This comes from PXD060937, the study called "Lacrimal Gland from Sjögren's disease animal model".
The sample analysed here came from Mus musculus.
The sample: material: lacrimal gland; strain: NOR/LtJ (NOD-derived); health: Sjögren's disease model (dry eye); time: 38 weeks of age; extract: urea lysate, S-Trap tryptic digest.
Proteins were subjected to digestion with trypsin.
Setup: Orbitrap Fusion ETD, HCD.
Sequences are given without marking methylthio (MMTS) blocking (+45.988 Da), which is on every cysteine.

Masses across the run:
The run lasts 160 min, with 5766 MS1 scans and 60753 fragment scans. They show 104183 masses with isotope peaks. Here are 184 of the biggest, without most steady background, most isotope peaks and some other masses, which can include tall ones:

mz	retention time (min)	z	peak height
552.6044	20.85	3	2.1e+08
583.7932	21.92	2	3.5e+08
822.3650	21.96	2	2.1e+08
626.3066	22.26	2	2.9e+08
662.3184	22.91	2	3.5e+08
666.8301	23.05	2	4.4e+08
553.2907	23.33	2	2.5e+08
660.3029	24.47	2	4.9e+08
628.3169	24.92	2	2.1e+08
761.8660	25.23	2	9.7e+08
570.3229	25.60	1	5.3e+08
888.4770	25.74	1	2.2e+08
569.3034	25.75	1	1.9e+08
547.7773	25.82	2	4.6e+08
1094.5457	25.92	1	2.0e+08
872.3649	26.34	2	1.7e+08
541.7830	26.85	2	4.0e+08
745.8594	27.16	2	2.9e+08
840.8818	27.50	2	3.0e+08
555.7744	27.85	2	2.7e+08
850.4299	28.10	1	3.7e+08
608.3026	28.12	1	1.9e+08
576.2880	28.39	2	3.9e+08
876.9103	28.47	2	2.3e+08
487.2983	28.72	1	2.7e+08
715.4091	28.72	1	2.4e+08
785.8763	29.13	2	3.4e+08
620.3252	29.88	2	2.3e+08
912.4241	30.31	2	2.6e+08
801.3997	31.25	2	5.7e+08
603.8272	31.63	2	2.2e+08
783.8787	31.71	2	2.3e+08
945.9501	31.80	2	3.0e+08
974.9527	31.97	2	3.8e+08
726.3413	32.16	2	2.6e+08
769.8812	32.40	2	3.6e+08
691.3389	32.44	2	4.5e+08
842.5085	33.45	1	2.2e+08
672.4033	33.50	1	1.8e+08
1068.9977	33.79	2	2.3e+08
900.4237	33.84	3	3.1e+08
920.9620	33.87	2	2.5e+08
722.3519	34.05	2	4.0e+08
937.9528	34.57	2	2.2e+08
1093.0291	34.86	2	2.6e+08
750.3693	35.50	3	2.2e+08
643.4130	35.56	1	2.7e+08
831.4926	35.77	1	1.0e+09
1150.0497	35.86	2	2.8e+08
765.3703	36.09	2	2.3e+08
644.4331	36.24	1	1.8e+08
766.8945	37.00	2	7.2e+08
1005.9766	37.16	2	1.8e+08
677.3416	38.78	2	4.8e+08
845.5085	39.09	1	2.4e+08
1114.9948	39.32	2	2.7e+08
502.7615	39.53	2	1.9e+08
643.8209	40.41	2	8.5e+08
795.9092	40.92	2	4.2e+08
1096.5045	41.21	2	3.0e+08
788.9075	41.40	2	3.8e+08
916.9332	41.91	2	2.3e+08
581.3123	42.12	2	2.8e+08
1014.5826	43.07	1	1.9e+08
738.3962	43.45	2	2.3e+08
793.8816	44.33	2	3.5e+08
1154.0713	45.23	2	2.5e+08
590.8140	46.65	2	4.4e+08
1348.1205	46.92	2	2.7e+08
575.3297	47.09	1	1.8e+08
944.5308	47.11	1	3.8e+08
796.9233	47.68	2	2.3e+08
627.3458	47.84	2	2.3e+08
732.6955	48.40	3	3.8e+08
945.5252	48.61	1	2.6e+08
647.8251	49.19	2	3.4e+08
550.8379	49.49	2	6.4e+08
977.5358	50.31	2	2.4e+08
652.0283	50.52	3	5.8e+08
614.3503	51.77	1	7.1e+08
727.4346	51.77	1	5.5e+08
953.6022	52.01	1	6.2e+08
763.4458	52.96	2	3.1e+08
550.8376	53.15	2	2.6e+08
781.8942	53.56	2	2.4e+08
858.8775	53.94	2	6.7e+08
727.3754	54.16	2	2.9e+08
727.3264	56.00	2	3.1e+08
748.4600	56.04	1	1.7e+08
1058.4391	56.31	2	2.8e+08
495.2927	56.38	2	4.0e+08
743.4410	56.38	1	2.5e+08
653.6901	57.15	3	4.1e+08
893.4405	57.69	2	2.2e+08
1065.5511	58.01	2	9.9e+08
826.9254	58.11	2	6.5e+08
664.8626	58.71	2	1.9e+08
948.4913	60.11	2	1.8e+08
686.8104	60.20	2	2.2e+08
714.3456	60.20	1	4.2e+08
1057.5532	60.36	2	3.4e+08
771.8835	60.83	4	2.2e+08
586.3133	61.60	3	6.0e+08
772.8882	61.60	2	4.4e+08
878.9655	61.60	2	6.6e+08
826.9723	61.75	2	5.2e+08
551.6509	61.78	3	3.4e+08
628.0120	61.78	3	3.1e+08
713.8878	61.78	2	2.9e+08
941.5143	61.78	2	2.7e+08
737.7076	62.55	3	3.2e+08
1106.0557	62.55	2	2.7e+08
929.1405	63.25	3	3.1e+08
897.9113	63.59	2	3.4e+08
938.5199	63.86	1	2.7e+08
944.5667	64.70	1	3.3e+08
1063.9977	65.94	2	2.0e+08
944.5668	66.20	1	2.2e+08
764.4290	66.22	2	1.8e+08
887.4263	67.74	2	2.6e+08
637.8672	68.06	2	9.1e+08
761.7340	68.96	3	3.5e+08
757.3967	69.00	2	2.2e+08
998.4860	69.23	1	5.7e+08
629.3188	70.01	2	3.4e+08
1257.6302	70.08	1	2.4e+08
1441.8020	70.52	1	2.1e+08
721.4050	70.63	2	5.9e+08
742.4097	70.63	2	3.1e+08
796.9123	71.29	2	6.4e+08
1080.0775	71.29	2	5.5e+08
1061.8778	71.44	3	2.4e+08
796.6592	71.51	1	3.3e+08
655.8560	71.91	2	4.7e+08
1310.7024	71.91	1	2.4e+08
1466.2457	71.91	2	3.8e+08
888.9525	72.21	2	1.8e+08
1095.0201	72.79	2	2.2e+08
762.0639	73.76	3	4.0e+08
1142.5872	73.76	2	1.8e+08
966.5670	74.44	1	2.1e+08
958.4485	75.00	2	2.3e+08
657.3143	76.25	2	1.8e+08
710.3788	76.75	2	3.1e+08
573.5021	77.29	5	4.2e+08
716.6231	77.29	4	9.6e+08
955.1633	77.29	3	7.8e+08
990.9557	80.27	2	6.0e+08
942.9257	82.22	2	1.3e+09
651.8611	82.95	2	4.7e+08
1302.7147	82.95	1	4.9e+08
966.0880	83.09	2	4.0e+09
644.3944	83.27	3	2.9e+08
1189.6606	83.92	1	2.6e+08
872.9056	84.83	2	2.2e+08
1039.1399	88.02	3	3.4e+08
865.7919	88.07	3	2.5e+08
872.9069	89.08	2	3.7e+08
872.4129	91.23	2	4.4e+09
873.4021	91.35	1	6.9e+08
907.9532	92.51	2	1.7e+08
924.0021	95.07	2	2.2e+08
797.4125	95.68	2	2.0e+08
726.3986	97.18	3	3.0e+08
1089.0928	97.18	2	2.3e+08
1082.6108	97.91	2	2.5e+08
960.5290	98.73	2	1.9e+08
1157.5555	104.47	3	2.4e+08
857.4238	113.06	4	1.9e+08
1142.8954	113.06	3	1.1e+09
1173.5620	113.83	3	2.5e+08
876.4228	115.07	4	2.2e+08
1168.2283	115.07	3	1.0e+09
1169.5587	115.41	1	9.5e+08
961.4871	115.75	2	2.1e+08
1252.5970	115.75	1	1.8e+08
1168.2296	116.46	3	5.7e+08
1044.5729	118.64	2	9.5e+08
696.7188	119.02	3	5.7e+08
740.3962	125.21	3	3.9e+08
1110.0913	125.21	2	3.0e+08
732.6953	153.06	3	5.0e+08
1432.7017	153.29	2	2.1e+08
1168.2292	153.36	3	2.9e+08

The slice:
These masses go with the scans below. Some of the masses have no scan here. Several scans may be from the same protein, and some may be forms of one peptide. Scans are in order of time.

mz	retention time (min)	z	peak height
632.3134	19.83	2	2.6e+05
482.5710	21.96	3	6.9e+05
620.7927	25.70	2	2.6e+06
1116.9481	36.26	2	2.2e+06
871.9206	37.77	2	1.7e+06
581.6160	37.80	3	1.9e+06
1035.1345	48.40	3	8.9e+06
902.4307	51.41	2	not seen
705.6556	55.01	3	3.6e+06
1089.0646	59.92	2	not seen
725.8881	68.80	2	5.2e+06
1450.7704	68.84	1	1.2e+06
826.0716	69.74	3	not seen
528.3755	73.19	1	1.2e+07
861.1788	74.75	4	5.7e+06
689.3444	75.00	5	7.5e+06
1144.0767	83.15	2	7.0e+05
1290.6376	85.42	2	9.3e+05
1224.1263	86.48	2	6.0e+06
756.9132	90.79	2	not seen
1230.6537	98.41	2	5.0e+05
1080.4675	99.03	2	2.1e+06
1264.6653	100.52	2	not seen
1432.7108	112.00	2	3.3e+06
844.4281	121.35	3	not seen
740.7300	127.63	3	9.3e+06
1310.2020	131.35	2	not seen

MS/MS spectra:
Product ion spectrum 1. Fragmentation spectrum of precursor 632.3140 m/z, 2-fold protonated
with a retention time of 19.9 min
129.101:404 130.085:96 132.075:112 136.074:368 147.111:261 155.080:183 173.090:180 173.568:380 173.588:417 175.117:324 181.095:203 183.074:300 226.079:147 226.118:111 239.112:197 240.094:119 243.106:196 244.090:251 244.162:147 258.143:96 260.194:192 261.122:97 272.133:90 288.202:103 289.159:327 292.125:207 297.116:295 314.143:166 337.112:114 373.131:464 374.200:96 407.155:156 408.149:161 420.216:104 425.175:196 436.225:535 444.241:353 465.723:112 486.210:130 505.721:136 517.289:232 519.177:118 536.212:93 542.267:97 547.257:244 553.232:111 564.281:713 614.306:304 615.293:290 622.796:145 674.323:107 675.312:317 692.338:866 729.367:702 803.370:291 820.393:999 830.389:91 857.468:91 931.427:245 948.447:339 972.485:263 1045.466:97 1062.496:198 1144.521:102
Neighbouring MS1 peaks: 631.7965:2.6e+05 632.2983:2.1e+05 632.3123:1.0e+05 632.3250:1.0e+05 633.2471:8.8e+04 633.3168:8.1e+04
Assigned peaks: y1+ (147.11); y4+ (444.24); y7+ (729.37); y8+ (857.47); y9+ (972.49); b2+ (292.13); b3+ (407.16); b7+ (820.39); y1-H2O+ (129.10); y1-NH3+ (130.09); y2-H2O+ (258.14); y6-H2O+ (614.31); y6-NH3+ (615.29); y10-NH3++ (542.27); imm(Y) (136.07)
Best match: YQDKPSTPAEK
Assignment confidence: confident
Protein: Calpastatin (Cast, P51125)

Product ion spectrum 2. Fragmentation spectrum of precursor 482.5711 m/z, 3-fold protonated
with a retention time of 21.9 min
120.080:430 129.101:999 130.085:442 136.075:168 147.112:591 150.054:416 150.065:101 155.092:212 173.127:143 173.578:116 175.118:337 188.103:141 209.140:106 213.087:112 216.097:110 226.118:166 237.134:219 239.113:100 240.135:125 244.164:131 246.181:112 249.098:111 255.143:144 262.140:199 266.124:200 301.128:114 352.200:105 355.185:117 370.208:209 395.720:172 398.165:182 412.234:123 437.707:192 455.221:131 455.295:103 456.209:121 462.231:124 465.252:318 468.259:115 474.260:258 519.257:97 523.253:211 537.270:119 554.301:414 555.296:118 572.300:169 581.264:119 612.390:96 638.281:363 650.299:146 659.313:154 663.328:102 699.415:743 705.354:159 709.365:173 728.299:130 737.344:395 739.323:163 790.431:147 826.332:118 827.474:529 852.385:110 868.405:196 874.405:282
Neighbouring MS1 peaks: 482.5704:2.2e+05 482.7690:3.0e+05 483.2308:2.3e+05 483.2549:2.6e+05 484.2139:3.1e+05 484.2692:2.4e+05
Assigned peaks: y1+ (147.11); y2+ (262.14); y4+ (523.25); y5+ (638.28); y6+ (737.34); y7+ (874.41); y7++ (437.71); y11++ (659.31); b5+ (572.30); b6+ (709.37); b6++ (355.19); b8++ (462.23); b9++ (519.26); b11++ (650.30); y1-H2O+ (129.10); y1-NH3+ (130.09); b2-H2O+ (240.14); b4-H2O+ (455.22); b4-NH3+ (456.21); b5-H2O+ (554.30); b7-H2O+ (790.43); b7-H2O++ (395.72); imm(F) (120.08)
Best match: KENTVHVDNFDK
Assignment confidence: confident
Protein: Collagen alpha-5(VI) chain (Col6a5, A6H584)

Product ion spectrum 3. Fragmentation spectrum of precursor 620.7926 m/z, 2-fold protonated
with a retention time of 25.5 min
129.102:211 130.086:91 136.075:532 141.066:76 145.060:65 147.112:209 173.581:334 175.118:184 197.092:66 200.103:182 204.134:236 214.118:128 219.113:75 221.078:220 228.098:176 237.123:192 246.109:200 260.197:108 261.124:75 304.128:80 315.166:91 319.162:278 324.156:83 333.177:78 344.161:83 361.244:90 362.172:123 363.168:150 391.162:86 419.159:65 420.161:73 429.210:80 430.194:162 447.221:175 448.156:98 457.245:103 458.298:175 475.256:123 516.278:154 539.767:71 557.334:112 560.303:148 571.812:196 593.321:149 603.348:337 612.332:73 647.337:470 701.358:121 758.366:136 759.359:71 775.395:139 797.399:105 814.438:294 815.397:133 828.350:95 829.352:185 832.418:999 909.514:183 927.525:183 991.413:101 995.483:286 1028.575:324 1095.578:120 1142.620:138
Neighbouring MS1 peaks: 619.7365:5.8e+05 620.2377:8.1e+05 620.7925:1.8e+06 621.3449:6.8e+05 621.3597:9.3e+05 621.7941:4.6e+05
Assigned peaks: y1+ (147.11); y2+ (204.13); y3+ (319.16); y4+ (447.22); y5+ (560.30); y6+ (647.34); y7+ (775.40); y8+ (832.42); y9+ (995.48); b2+ (145.06); b3+ (246.11); y1-H2O+ (129.10); y1-NH3+ (130.09); y4-H2O+ (429.21); y4-NH3+ (430.19); y6-H2O++ (315.17); y7-NH3+ (758.37); y8-NH3+ (815.40); y10-H2O++ (539.77); b3-H2O+ (228.10); b4-H2O+ (391.16); QSLQ internal (457.25); imm(Y) (136.08)
Best match: SGTYGQSLQDGK
Assignment confidence: confident
Protein: Predicted gene 12888 (Gm12888, Q3UW77)
Probably co-isolated: VNTLIRPDGEK/2 at m/z 621.34, with b2+ (214.12); y3+ (333.18); y6+ (701.36); y7+ (814.44); b8+ (909.51); y8+ (927.53); y9+ (1028.58); b10+ (1095.58); y10+ (1142.62)

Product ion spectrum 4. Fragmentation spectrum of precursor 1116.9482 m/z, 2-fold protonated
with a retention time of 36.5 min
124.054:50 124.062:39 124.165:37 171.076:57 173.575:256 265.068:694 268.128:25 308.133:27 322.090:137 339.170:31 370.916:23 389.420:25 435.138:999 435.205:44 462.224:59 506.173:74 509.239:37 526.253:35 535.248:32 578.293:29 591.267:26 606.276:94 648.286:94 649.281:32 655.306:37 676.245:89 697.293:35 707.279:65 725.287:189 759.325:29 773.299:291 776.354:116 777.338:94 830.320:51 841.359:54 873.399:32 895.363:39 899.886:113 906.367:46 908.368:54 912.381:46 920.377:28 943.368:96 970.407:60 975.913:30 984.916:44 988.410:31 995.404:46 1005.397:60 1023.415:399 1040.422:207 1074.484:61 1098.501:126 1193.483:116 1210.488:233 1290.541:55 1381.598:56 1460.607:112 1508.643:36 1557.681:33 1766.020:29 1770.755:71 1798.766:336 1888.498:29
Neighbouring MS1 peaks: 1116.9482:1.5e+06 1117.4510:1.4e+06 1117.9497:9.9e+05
Assigned peaks: no ion series assigned
Best match: no confident match

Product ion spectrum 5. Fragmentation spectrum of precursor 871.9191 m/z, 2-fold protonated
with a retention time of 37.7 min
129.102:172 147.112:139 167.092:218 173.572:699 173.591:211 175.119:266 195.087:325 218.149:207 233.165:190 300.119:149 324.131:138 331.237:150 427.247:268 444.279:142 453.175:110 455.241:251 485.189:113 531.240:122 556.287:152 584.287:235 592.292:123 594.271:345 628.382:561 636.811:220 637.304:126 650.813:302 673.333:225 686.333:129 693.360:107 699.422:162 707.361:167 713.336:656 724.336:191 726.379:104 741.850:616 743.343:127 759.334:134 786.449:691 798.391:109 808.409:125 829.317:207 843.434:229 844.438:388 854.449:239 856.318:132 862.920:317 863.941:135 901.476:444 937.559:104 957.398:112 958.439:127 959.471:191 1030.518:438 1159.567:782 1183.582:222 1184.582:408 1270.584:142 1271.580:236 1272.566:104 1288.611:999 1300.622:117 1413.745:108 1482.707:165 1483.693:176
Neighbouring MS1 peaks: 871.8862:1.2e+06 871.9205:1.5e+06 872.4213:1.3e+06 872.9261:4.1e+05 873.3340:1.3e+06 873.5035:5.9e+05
Assigned peaks: y1+ (175.12); y6+ (628.38); y7+ (699.42); y8+ (786.45); y9+ (901.48); y10+ (1030.52); y11+ (1159.57); y12+ (1288.61); y14+ (1482.71); y14++ (741.85); y15++ (798.39); b4+ (455.24); b5+ (584.29); b6+ (713.34); b8+ (957.40); y12-H2O+ (1270.58); y12-NH3+ (1271.58); a2+ (233.17); a4+ (427.25); a5+ (556.29); parent-H2O++ (862.92); GH-CO internal (167.09); GH internal (195.09); GHE internal (324.13); GHEE internal (453.18)
Best match: FIGHEEEDSAPTGVVR
Assignment confidence: confident
Protein: Immunity-related GTPase family M protein 3 (Igtp, Q9DCE9)

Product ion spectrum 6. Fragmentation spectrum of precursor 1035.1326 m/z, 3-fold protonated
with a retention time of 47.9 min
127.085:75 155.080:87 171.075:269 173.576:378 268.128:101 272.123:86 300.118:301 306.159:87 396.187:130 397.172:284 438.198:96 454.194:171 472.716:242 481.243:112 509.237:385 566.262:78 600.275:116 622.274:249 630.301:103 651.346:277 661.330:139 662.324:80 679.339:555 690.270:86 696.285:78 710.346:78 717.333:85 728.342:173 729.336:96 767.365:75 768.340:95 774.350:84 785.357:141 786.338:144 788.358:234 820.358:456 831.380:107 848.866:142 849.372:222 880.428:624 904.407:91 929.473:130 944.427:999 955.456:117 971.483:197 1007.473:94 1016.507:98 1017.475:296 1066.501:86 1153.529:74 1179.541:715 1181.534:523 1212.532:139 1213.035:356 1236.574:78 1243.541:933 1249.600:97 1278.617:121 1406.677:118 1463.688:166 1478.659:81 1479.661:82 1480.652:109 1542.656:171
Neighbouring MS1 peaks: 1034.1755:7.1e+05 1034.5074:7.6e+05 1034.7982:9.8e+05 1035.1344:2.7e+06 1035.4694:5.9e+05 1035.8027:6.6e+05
Assigned peaks: y6+ (630.30); y7+ (717.33); y15++ (728.34); b2+ (155.08); b3+ (268.13); b5+ (438.20); b6+ (509.24); b7+ (566.26); b11+ (904.41); b14+ (1236.57); a2+ (127.09); a6+ (481.24)
Best match: GPP[Oxidation]GP[Oxidation]AGAPGP[Oxidation]QGFQGNP[Oxidation]GEP[Oxidation]GEPGVSGP[Oxidation]MGPR
Assignment confidence: doubtful
Also possible: GP[Oxidation]PGP[Oxidation]AGAP[Oxidation]GPQGFQGNP[Oxidation]GEP[Oxidation]GEPGVSGP[Oxidation]MGPR [doubtful]; GP[Oxidation]P[Oxidation]GPAGAPGP[Oxidation]QGFQGNP[Oxidation]GEP[Oxidation]GEPGVSGP[Oxidation]MGPR [doubtful]
The site of the modification is ambiguous.
Protein: Collagen alpha-1(II) chain (Col2a1, P28481), if the peptide is right

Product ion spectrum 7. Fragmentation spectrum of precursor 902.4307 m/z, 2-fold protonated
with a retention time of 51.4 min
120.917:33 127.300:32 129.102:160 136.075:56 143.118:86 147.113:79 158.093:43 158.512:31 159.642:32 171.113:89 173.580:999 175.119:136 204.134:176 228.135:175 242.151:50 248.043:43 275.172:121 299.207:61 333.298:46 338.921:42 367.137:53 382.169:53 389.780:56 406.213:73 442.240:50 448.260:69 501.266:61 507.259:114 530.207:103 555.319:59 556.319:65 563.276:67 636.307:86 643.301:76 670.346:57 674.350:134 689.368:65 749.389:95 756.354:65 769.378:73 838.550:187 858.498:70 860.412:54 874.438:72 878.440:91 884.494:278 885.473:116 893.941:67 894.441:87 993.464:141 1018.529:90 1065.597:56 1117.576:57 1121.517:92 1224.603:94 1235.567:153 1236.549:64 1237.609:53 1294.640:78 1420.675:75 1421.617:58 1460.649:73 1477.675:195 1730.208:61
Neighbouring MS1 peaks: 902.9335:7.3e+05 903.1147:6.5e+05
Assigned peaks: y1+ (147.11); y2+ (204.13); y3+ (275.17); y4+ (406.21); y5+ (507.26); y6+ (636.31); y7+ (749.39); y8+ (878.44); y9+ (993.46); y10+ (1121.52); y11+ (1235.57); y14+ (1477.68); b2+ (171.11); b3+ (228.14); y1-H2O+ (129.10); y8-H2O+ (860.41); y14-NH3+ (1460.65); a2+ (143.12)
Best match: AVGVGNANQDELETMAGK
Assignment confidence: confident
Protein: Collagen alpha-5(VI) chain (Col6a5, A6H584)

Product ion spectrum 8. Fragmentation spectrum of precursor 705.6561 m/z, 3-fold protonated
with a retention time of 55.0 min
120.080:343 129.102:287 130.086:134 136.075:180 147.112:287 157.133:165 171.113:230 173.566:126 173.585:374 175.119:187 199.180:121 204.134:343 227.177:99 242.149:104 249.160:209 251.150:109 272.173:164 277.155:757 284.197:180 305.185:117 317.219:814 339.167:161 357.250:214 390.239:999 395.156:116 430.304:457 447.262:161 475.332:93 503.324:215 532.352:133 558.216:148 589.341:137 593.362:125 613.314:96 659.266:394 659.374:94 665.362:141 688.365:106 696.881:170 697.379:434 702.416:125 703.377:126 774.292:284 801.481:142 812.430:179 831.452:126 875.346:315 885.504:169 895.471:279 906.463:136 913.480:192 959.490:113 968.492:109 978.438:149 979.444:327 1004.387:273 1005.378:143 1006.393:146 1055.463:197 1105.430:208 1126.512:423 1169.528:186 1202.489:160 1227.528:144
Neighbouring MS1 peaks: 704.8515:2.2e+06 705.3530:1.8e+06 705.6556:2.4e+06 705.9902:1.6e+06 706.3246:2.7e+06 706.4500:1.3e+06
Assigned peaks: y1+ (175.12); y3+ (395.16); y4+ (558.22); y5+ (659.27); y6+ (774.29); y7+ (875.35); y8+ (1004.39); y9+ (1105.43); y10+ (1202.49); b2+ (227.18); b6+ (665.36); b7+ (812.43); b8+ (913.48); b8-H2O+ (895.47); a2+ (199.18); imm(F) (120.08); imm(Y) (136.08)
Best match: ILAHTEFTPTETDTYACR
Assignment confidence: confident
Protein: Beta-2-microglobulin (B2m, P01887)

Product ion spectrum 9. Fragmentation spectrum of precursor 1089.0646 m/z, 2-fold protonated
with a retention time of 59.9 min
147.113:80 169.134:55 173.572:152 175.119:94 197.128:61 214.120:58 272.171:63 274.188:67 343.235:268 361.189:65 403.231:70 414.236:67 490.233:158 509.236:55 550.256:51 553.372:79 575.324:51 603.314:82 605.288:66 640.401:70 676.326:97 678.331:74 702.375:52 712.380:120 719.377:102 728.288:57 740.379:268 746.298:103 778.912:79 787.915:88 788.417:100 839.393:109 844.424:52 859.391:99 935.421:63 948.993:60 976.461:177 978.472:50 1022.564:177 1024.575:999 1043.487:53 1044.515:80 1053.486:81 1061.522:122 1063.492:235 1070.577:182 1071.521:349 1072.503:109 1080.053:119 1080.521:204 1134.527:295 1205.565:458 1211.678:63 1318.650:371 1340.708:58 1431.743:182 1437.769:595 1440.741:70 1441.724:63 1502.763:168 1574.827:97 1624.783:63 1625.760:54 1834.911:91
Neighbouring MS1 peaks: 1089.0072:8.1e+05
Assigned peaks: y1+ (147.11); y3+ (343.24); y5+ (553.37); y6+ (640.40); y12+ (1211.68); y13+ (1340.71); y14+ (1437.77); y14++ (719.38); y15+ (1574.83); y15++ (787.92); b2+ (214.12); b3+ (361.19); b4+ (490.23); b5+ (603.31); b6+ (740.38); b15+ (1624.78); b17+ (1834.91); y15-H2O++ (778.91); b10-H2O+ (1134.53); a5+ (575.32); a6+ (712.38); parent-H2O++ (1080.05); y15++ M+1 (788.42)
Best match: VNFEIHPEGENISASPLPVK
Assignment confidence: confident
Protein: Neuroblastoma amplified sequence (Nbas, E9Q411)

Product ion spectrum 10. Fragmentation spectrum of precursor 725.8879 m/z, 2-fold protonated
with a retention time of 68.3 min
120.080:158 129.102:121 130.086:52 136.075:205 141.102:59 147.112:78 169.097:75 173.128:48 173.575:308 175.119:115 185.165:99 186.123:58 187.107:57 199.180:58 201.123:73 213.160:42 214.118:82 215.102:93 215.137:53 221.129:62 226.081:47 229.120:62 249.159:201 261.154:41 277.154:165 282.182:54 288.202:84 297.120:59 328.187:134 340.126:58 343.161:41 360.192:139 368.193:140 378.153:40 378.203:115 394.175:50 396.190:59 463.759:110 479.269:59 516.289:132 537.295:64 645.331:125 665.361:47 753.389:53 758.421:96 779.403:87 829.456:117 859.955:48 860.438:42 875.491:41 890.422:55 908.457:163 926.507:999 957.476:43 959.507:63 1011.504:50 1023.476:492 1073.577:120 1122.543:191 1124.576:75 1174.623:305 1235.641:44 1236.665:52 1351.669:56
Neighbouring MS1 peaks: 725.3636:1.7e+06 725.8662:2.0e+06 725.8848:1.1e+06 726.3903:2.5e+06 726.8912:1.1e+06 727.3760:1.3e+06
Assigned peaks: y1+ (175.12); y5+ (516.29); y6+ (645.33); y7+ (758.42); y8+ (829.46); y9+ (926.51); y9++ (463.76); y10+ (1073.58); y10++ (537.30); y11+ (1174.62); b2+ (277.15); b3+ (378.20); b3-H2O+ (360.19); a2+ (249.16); PA-CO internal (141.10); PA internal (169.10); PAL internal (282.18); imm(F) (120.08); imm(Y) (136.08)
Best match: IYTFPALEGGLNR
Assignment confidence: confident
Protein: Uncharacterized protein (Gm5570, Q3UYE3)
Probably co-isolated: VDLVDENFTELR/2 at m/z 725.36, with b2+ (215.10); y2+ (288.20); b3+ (328.19); y5+ (665.36); y6+ (779.40); y8+ (1023.48); y9+ (1122.54)

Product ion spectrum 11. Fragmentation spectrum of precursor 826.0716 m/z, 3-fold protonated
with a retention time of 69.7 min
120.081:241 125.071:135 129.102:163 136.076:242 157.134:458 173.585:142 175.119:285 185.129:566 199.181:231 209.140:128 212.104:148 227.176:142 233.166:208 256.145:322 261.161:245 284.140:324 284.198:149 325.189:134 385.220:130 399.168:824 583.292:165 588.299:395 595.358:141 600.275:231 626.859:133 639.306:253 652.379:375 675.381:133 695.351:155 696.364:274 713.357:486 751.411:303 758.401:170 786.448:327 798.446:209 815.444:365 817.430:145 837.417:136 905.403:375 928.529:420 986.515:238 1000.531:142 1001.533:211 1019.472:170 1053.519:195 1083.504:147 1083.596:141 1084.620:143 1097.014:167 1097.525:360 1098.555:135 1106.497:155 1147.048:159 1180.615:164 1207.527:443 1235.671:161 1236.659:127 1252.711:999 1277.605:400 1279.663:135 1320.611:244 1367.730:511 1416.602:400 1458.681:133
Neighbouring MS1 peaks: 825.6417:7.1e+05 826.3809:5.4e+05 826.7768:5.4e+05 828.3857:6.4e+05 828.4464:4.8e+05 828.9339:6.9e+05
Assigned peaks: y1+ (175.12); y9+ (905.40); y12+ (1207.53); y13+ (1320.61); y21++ (1097.01); b2+ (185.13); b3+ (284.20); b10-H2O+ (1001.53); a2+ (157.13); imm(F) (120.08); y21++ M+1 (1097.53)
Best match: ALVSSVIDSFHITSNPSASESGDR
Assignment confidence: fairly confident
Protein: Collagen alpha-5(VI) chain (Col6a5, A6H584)

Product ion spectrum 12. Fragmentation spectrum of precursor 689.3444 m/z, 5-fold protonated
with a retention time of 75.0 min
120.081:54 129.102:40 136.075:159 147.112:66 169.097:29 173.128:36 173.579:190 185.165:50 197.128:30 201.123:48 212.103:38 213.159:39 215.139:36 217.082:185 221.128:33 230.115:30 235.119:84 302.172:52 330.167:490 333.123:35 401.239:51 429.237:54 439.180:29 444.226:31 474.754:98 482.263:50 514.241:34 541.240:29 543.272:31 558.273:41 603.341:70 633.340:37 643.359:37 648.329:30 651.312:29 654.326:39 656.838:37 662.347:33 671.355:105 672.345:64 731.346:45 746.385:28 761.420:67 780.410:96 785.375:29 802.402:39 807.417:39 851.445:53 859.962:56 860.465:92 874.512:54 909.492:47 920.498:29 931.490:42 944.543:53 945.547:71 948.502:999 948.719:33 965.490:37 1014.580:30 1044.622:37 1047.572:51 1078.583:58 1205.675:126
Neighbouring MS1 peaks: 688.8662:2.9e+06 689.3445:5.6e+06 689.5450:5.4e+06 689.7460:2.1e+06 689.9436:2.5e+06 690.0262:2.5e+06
Assigned peaks: y1+ (147.11); y6+ (761.42); y7+ (874.51); y10+ (1205.68); y10++ (603.34); y14++ (859.96); y15++ (909.49); b2+ (235.12); b10++ (543.27); b12++ (656.84); b13++ (731.35); y1-H2O+ (129.10); y7-NH3++ (429.24); y14-NH3++ (851.45); b12-NH3++ (648.33); TQFH internal (514.24); imm(F) (120.08); imm(Y) (136.08); y14++ M+1 (860.47)
Best match: HPPEN[Deamidated]GKPNILNCYVTQFHPPHIEIQMLK at M+1
Assignment confidence: leaning
Also possible: HPPENGKPN[Deamidated]ILNCYVTQFHPPHIEIQMLK at M+1 [doubtful]
Protein: Beta-2-microglobulin (B2m, P01887)

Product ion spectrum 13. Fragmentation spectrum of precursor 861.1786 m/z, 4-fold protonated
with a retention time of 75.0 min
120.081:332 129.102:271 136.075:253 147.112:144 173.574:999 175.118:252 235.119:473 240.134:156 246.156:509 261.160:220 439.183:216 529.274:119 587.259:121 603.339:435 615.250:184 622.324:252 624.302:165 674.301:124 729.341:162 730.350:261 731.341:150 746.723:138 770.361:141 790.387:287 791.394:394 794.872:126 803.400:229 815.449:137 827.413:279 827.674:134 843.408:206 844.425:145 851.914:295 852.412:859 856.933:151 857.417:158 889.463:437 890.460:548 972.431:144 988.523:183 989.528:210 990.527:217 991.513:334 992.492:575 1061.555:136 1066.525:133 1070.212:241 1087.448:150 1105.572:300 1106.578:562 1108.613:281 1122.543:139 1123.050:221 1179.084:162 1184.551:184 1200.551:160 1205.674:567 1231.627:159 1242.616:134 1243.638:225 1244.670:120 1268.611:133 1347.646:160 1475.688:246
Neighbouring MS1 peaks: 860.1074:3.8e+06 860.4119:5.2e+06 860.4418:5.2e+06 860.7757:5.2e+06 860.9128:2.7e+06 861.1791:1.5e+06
Assigned peaks: y1+ (147.11); y9+ (1108.61); y10+ (1205.67); y10++ (603.34); y18++ (1122.54); y19++ (1179.08); b2+ (235.12); b13++ (731.34); y1-H2O+ (129.10); b6-H2O+ (615.25); parent-NH3++++ (856.93); imm(F) (120.08); imm(Y) (136.08); y18++ M+1 (1123.05)
Best match: HPPEN[Deamidated]GKPNILNCYVTQFHPPHIEIQMLK
Assignment confidence: leaning
Also possible: HPPENGKPN[Deamidated]ILNCYVTQFHPPHIEIQMLK [doubtful]
Protein: Beta-2-microglobulin (B2m, P01887)

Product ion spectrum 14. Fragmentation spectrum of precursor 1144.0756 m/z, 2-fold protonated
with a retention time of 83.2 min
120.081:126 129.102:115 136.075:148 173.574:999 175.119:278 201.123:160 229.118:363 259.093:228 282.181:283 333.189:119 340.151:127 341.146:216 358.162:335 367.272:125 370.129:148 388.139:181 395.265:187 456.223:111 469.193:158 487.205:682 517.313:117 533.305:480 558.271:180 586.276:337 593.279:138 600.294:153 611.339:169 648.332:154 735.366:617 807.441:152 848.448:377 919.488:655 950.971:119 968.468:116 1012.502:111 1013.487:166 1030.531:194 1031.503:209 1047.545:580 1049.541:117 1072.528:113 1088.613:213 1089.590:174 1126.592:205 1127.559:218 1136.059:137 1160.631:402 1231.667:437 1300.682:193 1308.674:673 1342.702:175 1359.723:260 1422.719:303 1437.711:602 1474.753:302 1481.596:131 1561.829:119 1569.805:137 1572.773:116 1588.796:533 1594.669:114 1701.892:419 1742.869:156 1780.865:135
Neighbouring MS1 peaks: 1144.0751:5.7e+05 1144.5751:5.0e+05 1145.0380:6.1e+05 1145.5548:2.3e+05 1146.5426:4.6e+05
Assigned peaks: y1+ (175.12); y3+ (333.19); y5+ (533.31); y6+ (648.33); y7+ (735.37); y8+ (848.45); y9+ (919.49); y10+ (1047.55); y11+ (1160.63); y12+ (1231.67); y13+ (1359.72); y14+ (1474.75); y15+ (1588.80); y16+ (1701.89); b2+ (229.12); b3+ (358.16); b4+ (487.21); b5+ (586.28); y13-NH3+ (1342.70); b3-H2O+ (340.15); b4-H2O+ (469.19); a2+ (201.12); EE internal (259.09); EEE internal (388.14)
Best match: VEEEVINDQALQALSDSLGTR
Assignment confidence: confident
Protein: Calpastatin (Cast, P51125)

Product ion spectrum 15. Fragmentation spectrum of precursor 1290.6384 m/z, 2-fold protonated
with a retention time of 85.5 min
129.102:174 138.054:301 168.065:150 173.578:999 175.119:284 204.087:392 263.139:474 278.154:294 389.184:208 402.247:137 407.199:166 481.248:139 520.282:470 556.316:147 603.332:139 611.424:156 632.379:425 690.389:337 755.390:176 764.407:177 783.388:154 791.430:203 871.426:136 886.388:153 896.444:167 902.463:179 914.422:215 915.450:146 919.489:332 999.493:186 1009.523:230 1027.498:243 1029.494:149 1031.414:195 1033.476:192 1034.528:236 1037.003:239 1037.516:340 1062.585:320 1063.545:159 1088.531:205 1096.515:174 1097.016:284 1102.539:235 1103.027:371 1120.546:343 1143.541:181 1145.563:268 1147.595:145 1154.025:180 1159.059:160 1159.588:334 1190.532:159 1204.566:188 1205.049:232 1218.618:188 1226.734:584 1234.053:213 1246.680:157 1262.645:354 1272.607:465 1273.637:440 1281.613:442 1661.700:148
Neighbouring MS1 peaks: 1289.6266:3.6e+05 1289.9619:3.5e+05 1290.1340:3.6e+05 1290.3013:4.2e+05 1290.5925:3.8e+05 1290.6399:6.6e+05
Assigned peaks: y2+ (278.15); y3+ (407.20); y4+ (520.28); y6+ (690.39); y7+ (791.43); y8+ (919.49); y9+ (1034.53); y10+ (1147.60); y11+ (1218.62); y1-H2O+ (129.10); y3-H2O+ (389.18); y8-NH3+ (902.46); b22-NH3++ (1143.54); parent-H2O++ (1281.61)
Best match: AATTGHVIDIYACALDQTGLLEMK
Assignment confidence: fairly confident
Protein: Protein transport protein Sec23A (Sec23a, Q01405)

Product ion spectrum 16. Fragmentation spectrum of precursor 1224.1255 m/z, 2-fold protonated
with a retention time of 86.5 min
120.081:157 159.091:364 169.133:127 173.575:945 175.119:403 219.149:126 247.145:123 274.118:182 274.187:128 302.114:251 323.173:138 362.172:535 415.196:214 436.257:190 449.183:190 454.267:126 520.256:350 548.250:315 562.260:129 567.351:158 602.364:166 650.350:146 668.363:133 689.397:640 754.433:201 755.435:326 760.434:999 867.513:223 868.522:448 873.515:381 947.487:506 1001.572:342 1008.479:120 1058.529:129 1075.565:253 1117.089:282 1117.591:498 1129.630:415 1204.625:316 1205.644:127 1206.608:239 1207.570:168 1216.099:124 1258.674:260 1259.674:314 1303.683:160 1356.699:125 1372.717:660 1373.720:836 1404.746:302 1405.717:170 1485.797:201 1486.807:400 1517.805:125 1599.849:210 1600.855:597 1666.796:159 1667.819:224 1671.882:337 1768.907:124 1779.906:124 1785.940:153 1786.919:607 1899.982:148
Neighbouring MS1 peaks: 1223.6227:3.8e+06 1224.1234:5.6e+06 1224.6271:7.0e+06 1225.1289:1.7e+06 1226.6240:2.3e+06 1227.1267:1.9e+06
Assigned peaks: y8+ (947.49); y9+ (1075.57); y10+ (1204.63); y11+ (1303.68); y12+ (1404.75); y13+ (1517.81); y15+ (1779.91); y20++ (1117.09); b7+ (668.36); b7-H2O+ (650.35); imm(F) (120.08); y20++ M+1 (1117.59)
Best match: DVPVGSIICITVEKPQDIEAFK
Assignment confidence: fairly confident
Protein: Dihydrolipoyllysine-residue acetyltransferase component of pyruvate dehydrogenase complex, mitochondrial (Dlat, Q8BMF4)
Probably co-isolated: VFDWIDANLNEQQIASNTLVR/2 at m/z 1223.62, with y1+ (175.12); b2+ (247.15); y2+ (274.19); b3+ (362.17); b4+ (548.25); y5+ (602.36); y6+ (689.40); y7+ (760.43); y8+ (873.52); y9+ (1001.57); y10+ (1129.63); y11+ (1258.67); y12+ (1372.72); y13+ (1485.80); y14+ (1599.85)

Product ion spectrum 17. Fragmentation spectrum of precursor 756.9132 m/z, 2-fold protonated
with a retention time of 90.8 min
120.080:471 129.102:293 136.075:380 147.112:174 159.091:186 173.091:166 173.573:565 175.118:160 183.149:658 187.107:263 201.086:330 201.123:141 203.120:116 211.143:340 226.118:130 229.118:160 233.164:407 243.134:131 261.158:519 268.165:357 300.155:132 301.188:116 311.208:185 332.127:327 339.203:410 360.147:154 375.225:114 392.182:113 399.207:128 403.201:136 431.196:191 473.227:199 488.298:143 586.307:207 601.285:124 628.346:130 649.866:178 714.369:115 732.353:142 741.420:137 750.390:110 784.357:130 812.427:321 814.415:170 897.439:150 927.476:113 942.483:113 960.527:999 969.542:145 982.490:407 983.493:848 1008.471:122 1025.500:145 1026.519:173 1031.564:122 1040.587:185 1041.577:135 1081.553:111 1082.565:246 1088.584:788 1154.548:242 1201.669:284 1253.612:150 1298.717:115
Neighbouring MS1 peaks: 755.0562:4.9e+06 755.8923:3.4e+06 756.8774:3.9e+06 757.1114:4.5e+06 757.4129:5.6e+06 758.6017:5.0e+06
Assigned peaks: y1+ (147.11); y3+ (375.23); y6+ (750.39); y8+ (960.53); y9+ (1031.56); y10+ (1088.58); y11+ (1201.67); y12+ (1298.72); y12++ (649.87); y1-H2O+ (129.10); a2+ (187.11); GAP internal (226.12); PLG internal (268.17); PLGA internal (339.20); PLCI internal (473.23); PLCII internal (586.31)
Best match: DVPLGAPLCIIVEK
Assignment confidence: confident
Protein: Dihydrolipoyllysine-residue acetyltransferase component of pyruvate dehydrogenase complex, mitochondrial (Dlat, Q8BMF4)

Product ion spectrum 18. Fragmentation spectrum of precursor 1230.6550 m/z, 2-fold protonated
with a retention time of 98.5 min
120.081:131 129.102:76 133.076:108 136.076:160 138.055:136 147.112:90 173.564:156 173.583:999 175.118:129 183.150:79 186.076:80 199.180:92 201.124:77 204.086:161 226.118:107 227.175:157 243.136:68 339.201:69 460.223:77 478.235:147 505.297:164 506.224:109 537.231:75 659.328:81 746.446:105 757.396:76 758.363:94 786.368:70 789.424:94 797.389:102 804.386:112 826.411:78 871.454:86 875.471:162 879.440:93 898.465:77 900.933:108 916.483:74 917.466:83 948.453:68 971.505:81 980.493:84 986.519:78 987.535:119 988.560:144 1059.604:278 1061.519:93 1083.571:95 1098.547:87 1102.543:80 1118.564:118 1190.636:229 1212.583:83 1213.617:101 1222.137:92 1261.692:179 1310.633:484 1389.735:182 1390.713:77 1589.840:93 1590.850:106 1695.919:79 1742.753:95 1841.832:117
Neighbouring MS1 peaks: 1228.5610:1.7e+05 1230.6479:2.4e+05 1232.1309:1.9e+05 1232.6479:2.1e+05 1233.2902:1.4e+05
Assigned peaks: y1+ (147.11); y5+ (505.30); y7+ (746.45); y8+ (875.47); y9+ (988.56); y10+ (1059.60); y11+ (1190.64); y12+ (1261.69); y13+ (1389.74); y15+ (1589.84); b2+ (227.18); b8+ (871.45); y1-H2O+ (129.10); a2+ (199.18); parent-NH3++ (1222.14); y15+ M+1 (1590.85)
Best match: LLLESGEESLQAMALEQISAVTK
Assignment confidence: confident
Protein: Neuroblastoma amplified sequence (Nbas, E9Q411)

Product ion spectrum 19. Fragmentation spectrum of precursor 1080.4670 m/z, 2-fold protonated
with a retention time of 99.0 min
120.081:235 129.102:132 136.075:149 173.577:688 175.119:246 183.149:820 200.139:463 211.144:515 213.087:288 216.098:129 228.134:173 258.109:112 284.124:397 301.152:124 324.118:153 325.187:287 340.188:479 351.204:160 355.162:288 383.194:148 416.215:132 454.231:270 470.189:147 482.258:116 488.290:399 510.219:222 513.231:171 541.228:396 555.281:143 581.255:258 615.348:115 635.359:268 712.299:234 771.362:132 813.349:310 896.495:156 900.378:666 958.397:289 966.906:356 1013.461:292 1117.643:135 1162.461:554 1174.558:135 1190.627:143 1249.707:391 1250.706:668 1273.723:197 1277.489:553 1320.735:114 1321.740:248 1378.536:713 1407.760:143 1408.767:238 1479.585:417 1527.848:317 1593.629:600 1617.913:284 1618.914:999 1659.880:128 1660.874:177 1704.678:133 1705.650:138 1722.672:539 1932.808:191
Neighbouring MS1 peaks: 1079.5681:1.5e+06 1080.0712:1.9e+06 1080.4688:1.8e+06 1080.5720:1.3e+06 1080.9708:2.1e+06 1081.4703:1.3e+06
Assigned peaks: y1+ (175.12); y2+ (324.12); y4+ (510.22); y5+ (581.26); y6+ (712.30); y7+ (813.35); y8+ (900.38); y9+ (1013.46); y10+ (1162.46); y11+ (1277.49); y12+ (1378.54); y13+ (1479.59); y14+ (1593.63); y15+ (1722.67); y17+ (1932.81); y17++ (966.91); b2+ (228.13); b3+ (325.19); y15-NH3+ (1705.65); y17-NH3++ (958.40); a2+ (200.14); LP-CO internal (183.15); LP internal (211.14); NT internal (216.10); PIE internal (340.19); PIEN internal (454.23); PIENT internal (555.28)
Best match: NLPIENTTDCLSTMASVCR
Assignment confidence: confident
Protein: CYFIP-related Rac1 interactor B (Cyrib, Q921M7)
Probably co-isolated: GEPDAAPLSAPAFSLVFPMLK/2 at m/z 1079.57, with b3+ (284.12); b5+ (470.19); y4+ (488.29); b6+ (541.23); y5+ (635.36); y11+ (1249.71); y15+ (1617.91)

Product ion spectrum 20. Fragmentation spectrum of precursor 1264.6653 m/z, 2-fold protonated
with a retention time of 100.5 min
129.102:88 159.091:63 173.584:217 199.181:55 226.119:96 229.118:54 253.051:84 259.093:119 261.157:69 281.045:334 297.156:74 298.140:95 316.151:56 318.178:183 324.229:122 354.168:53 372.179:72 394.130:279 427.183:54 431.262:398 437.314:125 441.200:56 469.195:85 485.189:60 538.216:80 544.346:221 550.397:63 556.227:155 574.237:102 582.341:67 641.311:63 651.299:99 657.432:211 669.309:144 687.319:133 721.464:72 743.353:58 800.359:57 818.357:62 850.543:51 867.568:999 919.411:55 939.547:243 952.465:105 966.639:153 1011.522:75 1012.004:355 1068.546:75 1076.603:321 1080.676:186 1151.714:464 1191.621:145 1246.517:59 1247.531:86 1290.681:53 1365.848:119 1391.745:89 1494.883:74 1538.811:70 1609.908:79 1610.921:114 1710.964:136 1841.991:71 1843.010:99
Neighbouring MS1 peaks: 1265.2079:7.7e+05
Assigned peaks: y2+ (261.16); y3+ (318.18); y4+ (431.26); y5+ (544.35); y6+ (657.43); y8+ (867.57); y9+ (966.64); y10+ (1080.68); y11+ (1151.71); y13+ (1365.85); y14+ (1494.88); y15+ (1609.91); y16+ (1710.96); y17+ (1841.99); b2+ (259.09); b3+ (372.18); b5+ (574.24); b6+ (687.32); b7+ (818.36); b8+ (919.41); y1-H2O+ (129.10); y8-NH3+ (850.54); y22-NH3++ (1191.62); b3-H2O+ (354.17); b4-H2O+ (469.20); b5-H2O+ (556.23); b6-H2O+ (669.31); b7-H2O+ (800.36); b11-H2O+ (1246.52); LD internal (229.12); LDS-H2O internal (298.14); LDS internal (316.15); PIL internal (324.23); PILI internal (437.31); PILIL internal (550.40); b11-H2O+ M+1 (1247.53); y15+ M+1 (1610.92); y17+ M+1 (1843.01)
Best match: EELDSLMTDETIANVPILILGNK
Assignment confidence: confident
Protein: Small COPII coat GTPase SAR1B (Sar1b, Q9CQC9)

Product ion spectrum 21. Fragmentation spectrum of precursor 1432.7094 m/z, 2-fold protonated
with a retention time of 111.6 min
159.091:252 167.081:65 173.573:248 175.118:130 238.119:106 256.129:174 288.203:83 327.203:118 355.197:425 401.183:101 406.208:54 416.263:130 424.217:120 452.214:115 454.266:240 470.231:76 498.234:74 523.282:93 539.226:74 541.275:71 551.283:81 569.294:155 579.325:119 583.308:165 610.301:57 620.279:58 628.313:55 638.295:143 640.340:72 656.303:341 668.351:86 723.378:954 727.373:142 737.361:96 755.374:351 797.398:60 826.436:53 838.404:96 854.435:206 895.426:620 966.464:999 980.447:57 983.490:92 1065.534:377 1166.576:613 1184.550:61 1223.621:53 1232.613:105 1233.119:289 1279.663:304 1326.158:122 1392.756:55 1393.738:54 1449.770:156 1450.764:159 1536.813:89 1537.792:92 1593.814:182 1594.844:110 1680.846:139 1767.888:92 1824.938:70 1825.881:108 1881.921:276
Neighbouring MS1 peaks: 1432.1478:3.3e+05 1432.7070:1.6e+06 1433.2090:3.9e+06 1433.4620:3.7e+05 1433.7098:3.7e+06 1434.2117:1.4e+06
Assigned peaks: no ion series assigned
Best match: not identified

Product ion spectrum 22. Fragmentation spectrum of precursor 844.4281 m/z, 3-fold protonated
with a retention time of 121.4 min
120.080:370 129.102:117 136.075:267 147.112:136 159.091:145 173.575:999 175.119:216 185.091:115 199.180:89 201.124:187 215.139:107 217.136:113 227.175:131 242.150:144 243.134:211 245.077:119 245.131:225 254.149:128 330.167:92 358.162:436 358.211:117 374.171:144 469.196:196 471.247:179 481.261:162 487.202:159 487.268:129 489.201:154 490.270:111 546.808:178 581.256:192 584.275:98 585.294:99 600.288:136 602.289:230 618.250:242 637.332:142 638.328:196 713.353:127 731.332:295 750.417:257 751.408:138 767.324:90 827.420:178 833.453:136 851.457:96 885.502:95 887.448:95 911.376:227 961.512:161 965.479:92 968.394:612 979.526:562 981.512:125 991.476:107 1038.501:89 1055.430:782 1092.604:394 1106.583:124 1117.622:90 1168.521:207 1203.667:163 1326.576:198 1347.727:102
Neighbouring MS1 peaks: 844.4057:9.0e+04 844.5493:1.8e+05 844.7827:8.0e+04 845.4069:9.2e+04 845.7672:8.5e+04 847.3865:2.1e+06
Assigned peaks: y1+ (175.12); y5+ (581.26); y7+ (767.32); y9+ (911.38); y10+ (968.39); y11+ (1055.43); y12+ (1168.52); y14+ (1326.58); b6+ (637.33); b7+ (750.42); b8+ (851.46); b9+ (979.53); b9++ (490.27); b10+ (1092.60); b10++ (546.81); b8-H2O+ (833.45); b9-H2O+ (961.51); b9-H2O++ (481.26); a2+ (201.12)
Best match: DIVHTAITQIISALSGGSADLCGSR
Assignment confidence: confident
Protein: Neuroblastoma amplified sequence (Nbas, E9Q411)

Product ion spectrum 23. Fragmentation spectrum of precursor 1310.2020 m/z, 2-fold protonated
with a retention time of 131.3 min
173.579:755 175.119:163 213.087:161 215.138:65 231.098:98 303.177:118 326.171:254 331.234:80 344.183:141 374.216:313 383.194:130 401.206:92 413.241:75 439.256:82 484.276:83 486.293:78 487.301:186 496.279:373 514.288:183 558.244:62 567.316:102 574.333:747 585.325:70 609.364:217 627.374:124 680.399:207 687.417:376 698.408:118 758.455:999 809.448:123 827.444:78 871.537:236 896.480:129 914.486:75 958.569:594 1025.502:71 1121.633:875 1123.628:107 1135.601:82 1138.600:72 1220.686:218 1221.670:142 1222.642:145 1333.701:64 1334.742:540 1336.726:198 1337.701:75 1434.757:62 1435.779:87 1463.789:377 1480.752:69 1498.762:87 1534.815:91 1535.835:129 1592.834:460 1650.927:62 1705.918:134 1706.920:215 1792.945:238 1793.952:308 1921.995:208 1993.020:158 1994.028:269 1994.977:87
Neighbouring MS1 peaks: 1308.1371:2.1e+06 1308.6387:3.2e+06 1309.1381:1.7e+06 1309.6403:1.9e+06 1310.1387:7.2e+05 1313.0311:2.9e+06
Assigned peaks: y1+ (175.12); y2+ (303.18); y3+ (374.22); y4+ (487.30); y5+ (574.33); y6+ (687.42); y7+ (758.46); y8+ (871.54); y9+ (958.57); y10+ (1121.63); y12+ (1334.74); y13+ (1463.79); y14+ (1592.83); y15+ (1705.92); y16+ (1792.95); y17+ (1922.00); y18+ (1993.02); b2+ (231.10); b3+ (344.18); b5+ (514.29); b6+ (627.37); b7+ (698.41); b8+ (827.44); b9+ (914.49); b14+ (1498.76); b2-H2O+ (213.09); b3-H2O+ (326.17); b4-H2O+ (439.26); b5-H2O+ (496.28); b6-H2O+ (609.36); b7-H2O+ (680.40); b8-H2O+ (809.45); b9-H2O+ (896.48); b14-H2O+ (1480.75); a5+ (486.29); TI internal (215.14); LAES internal (401.21); y15+ M+1 (1706.92); y16+ M+1 (1793.95); y18+ M+1 (1994.03)
Best match: ETILGLAESLEENVYSIALSLAQR
Assignment confidence: confident
Protein: Neuroblastoma amplified sequence (Nbas, E9Q411)

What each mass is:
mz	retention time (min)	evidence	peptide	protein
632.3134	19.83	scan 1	YQDKPSTPAEK	Cast
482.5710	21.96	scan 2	KENTVHVDNFDK	Col6a5
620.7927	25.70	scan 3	SGTYGQSLQDGK	Predicted gene 12888 (Q3UW77)
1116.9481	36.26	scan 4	unknown	-
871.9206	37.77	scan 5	FIGHEEEDSAPTGVVR	Igtp
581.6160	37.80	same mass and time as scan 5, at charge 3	FIGHEEEDSAPTGVVR	Igtp
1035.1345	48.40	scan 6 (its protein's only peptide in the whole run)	GPP[Oxidation]GP[Oxidation]AGAPGP[Oxidation]QGFQGNP[Oxidation]GEP[Oxidation]GEPGVSGP[Oxidation]MGPR (only a guess)	Col2a1, if the peptide is right (rests on one peptide)
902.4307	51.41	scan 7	AVGVGNANQDELETMAGK	Col6a5
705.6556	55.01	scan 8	ILAHTEFTPTETDTYACR	B2m
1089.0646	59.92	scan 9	VNFEIHPEGENISASPLPVK	Nbas
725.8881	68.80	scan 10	IYTFPALEGGLNR	Uncharacterized protein (Q3UYE3)
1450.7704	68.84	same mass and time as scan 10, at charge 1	IYTFPALEGGLNR	Uncharacterized protein (Q3UYE3)
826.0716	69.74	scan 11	ALVSSVIDSFHITSNPSASESGDR	Col6a5
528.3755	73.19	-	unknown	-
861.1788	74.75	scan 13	HPPEN[Deamidated]GKPNILNCYVTQFHPPHIEIQMLK (uncertain)	B2m
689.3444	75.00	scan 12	HPPEN[Deamidated]GKPNILNCYVTQFHPPHIEIQMLK at M+1 (uncertain)	B2m
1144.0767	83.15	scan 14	VEEEVINDQALQALSDSLGTR	Cast
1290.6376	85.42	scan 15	AATTGHVIDIYACALDQTGLLEMK	Sec23a
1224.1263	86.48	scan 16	DVPVGSIICITVEKPQDIEAFK	Dlat
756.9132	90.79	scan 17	DVPLGAPLCIIVEK	Dlat
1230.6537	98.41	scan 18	LLLESGEESLQAMALEQISAVTK	Nbas
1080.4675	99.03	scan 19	NLPIENTTDCLSTMASVCR	Cyrib
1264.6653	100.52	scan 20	EELDSLMTDETIANVPILILGNK	Sar1b
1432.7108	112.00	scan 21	unknown	-
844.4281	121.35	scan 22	DIVHTAITQIISALSGGSADLCGSR	Nbas
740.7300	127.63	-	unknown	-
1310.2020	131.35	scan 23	ETILGLAESLEENVYSIALSLAQR	Nbas

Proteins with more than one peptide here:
- Scans 1 and 14: 2 peptides of Calpastatin (Cast, P51125). These scans cover residues 361-381 and 461-471 of its 788 residues.
- Scans 2, 7 and 11: 3 peptides of Collagen alpha-5(VI) chain (Col6a5, A6H584). These scans cover residues 982-1011 and 2017-2040 of its 2640 residues.
- Scans 8, 12 and 13: 2 peptides of Beta-2-microglobulin (B2m, P01887). These scans cover residues 33-61 and 84-101 of its 119 residues.
- Scans 9, 18, 22 and 23: 4 peptides of Neuroblastoma amplified sequence (Nbas, E9Q411). These scans cover residues 1368-1387, 1654-1677, 2020-2044 and 2243-2265 of its 2356 residues.
- Scans 16 and 17: 2 peptides of Dihydrolipoyllysine-residue acetyltransferase component of pyruvate dehydrogenase complex, mitochondrial (Dlat, Q8BMF4). These scans cover residues 155-176 and 282-295 of its 642 residues.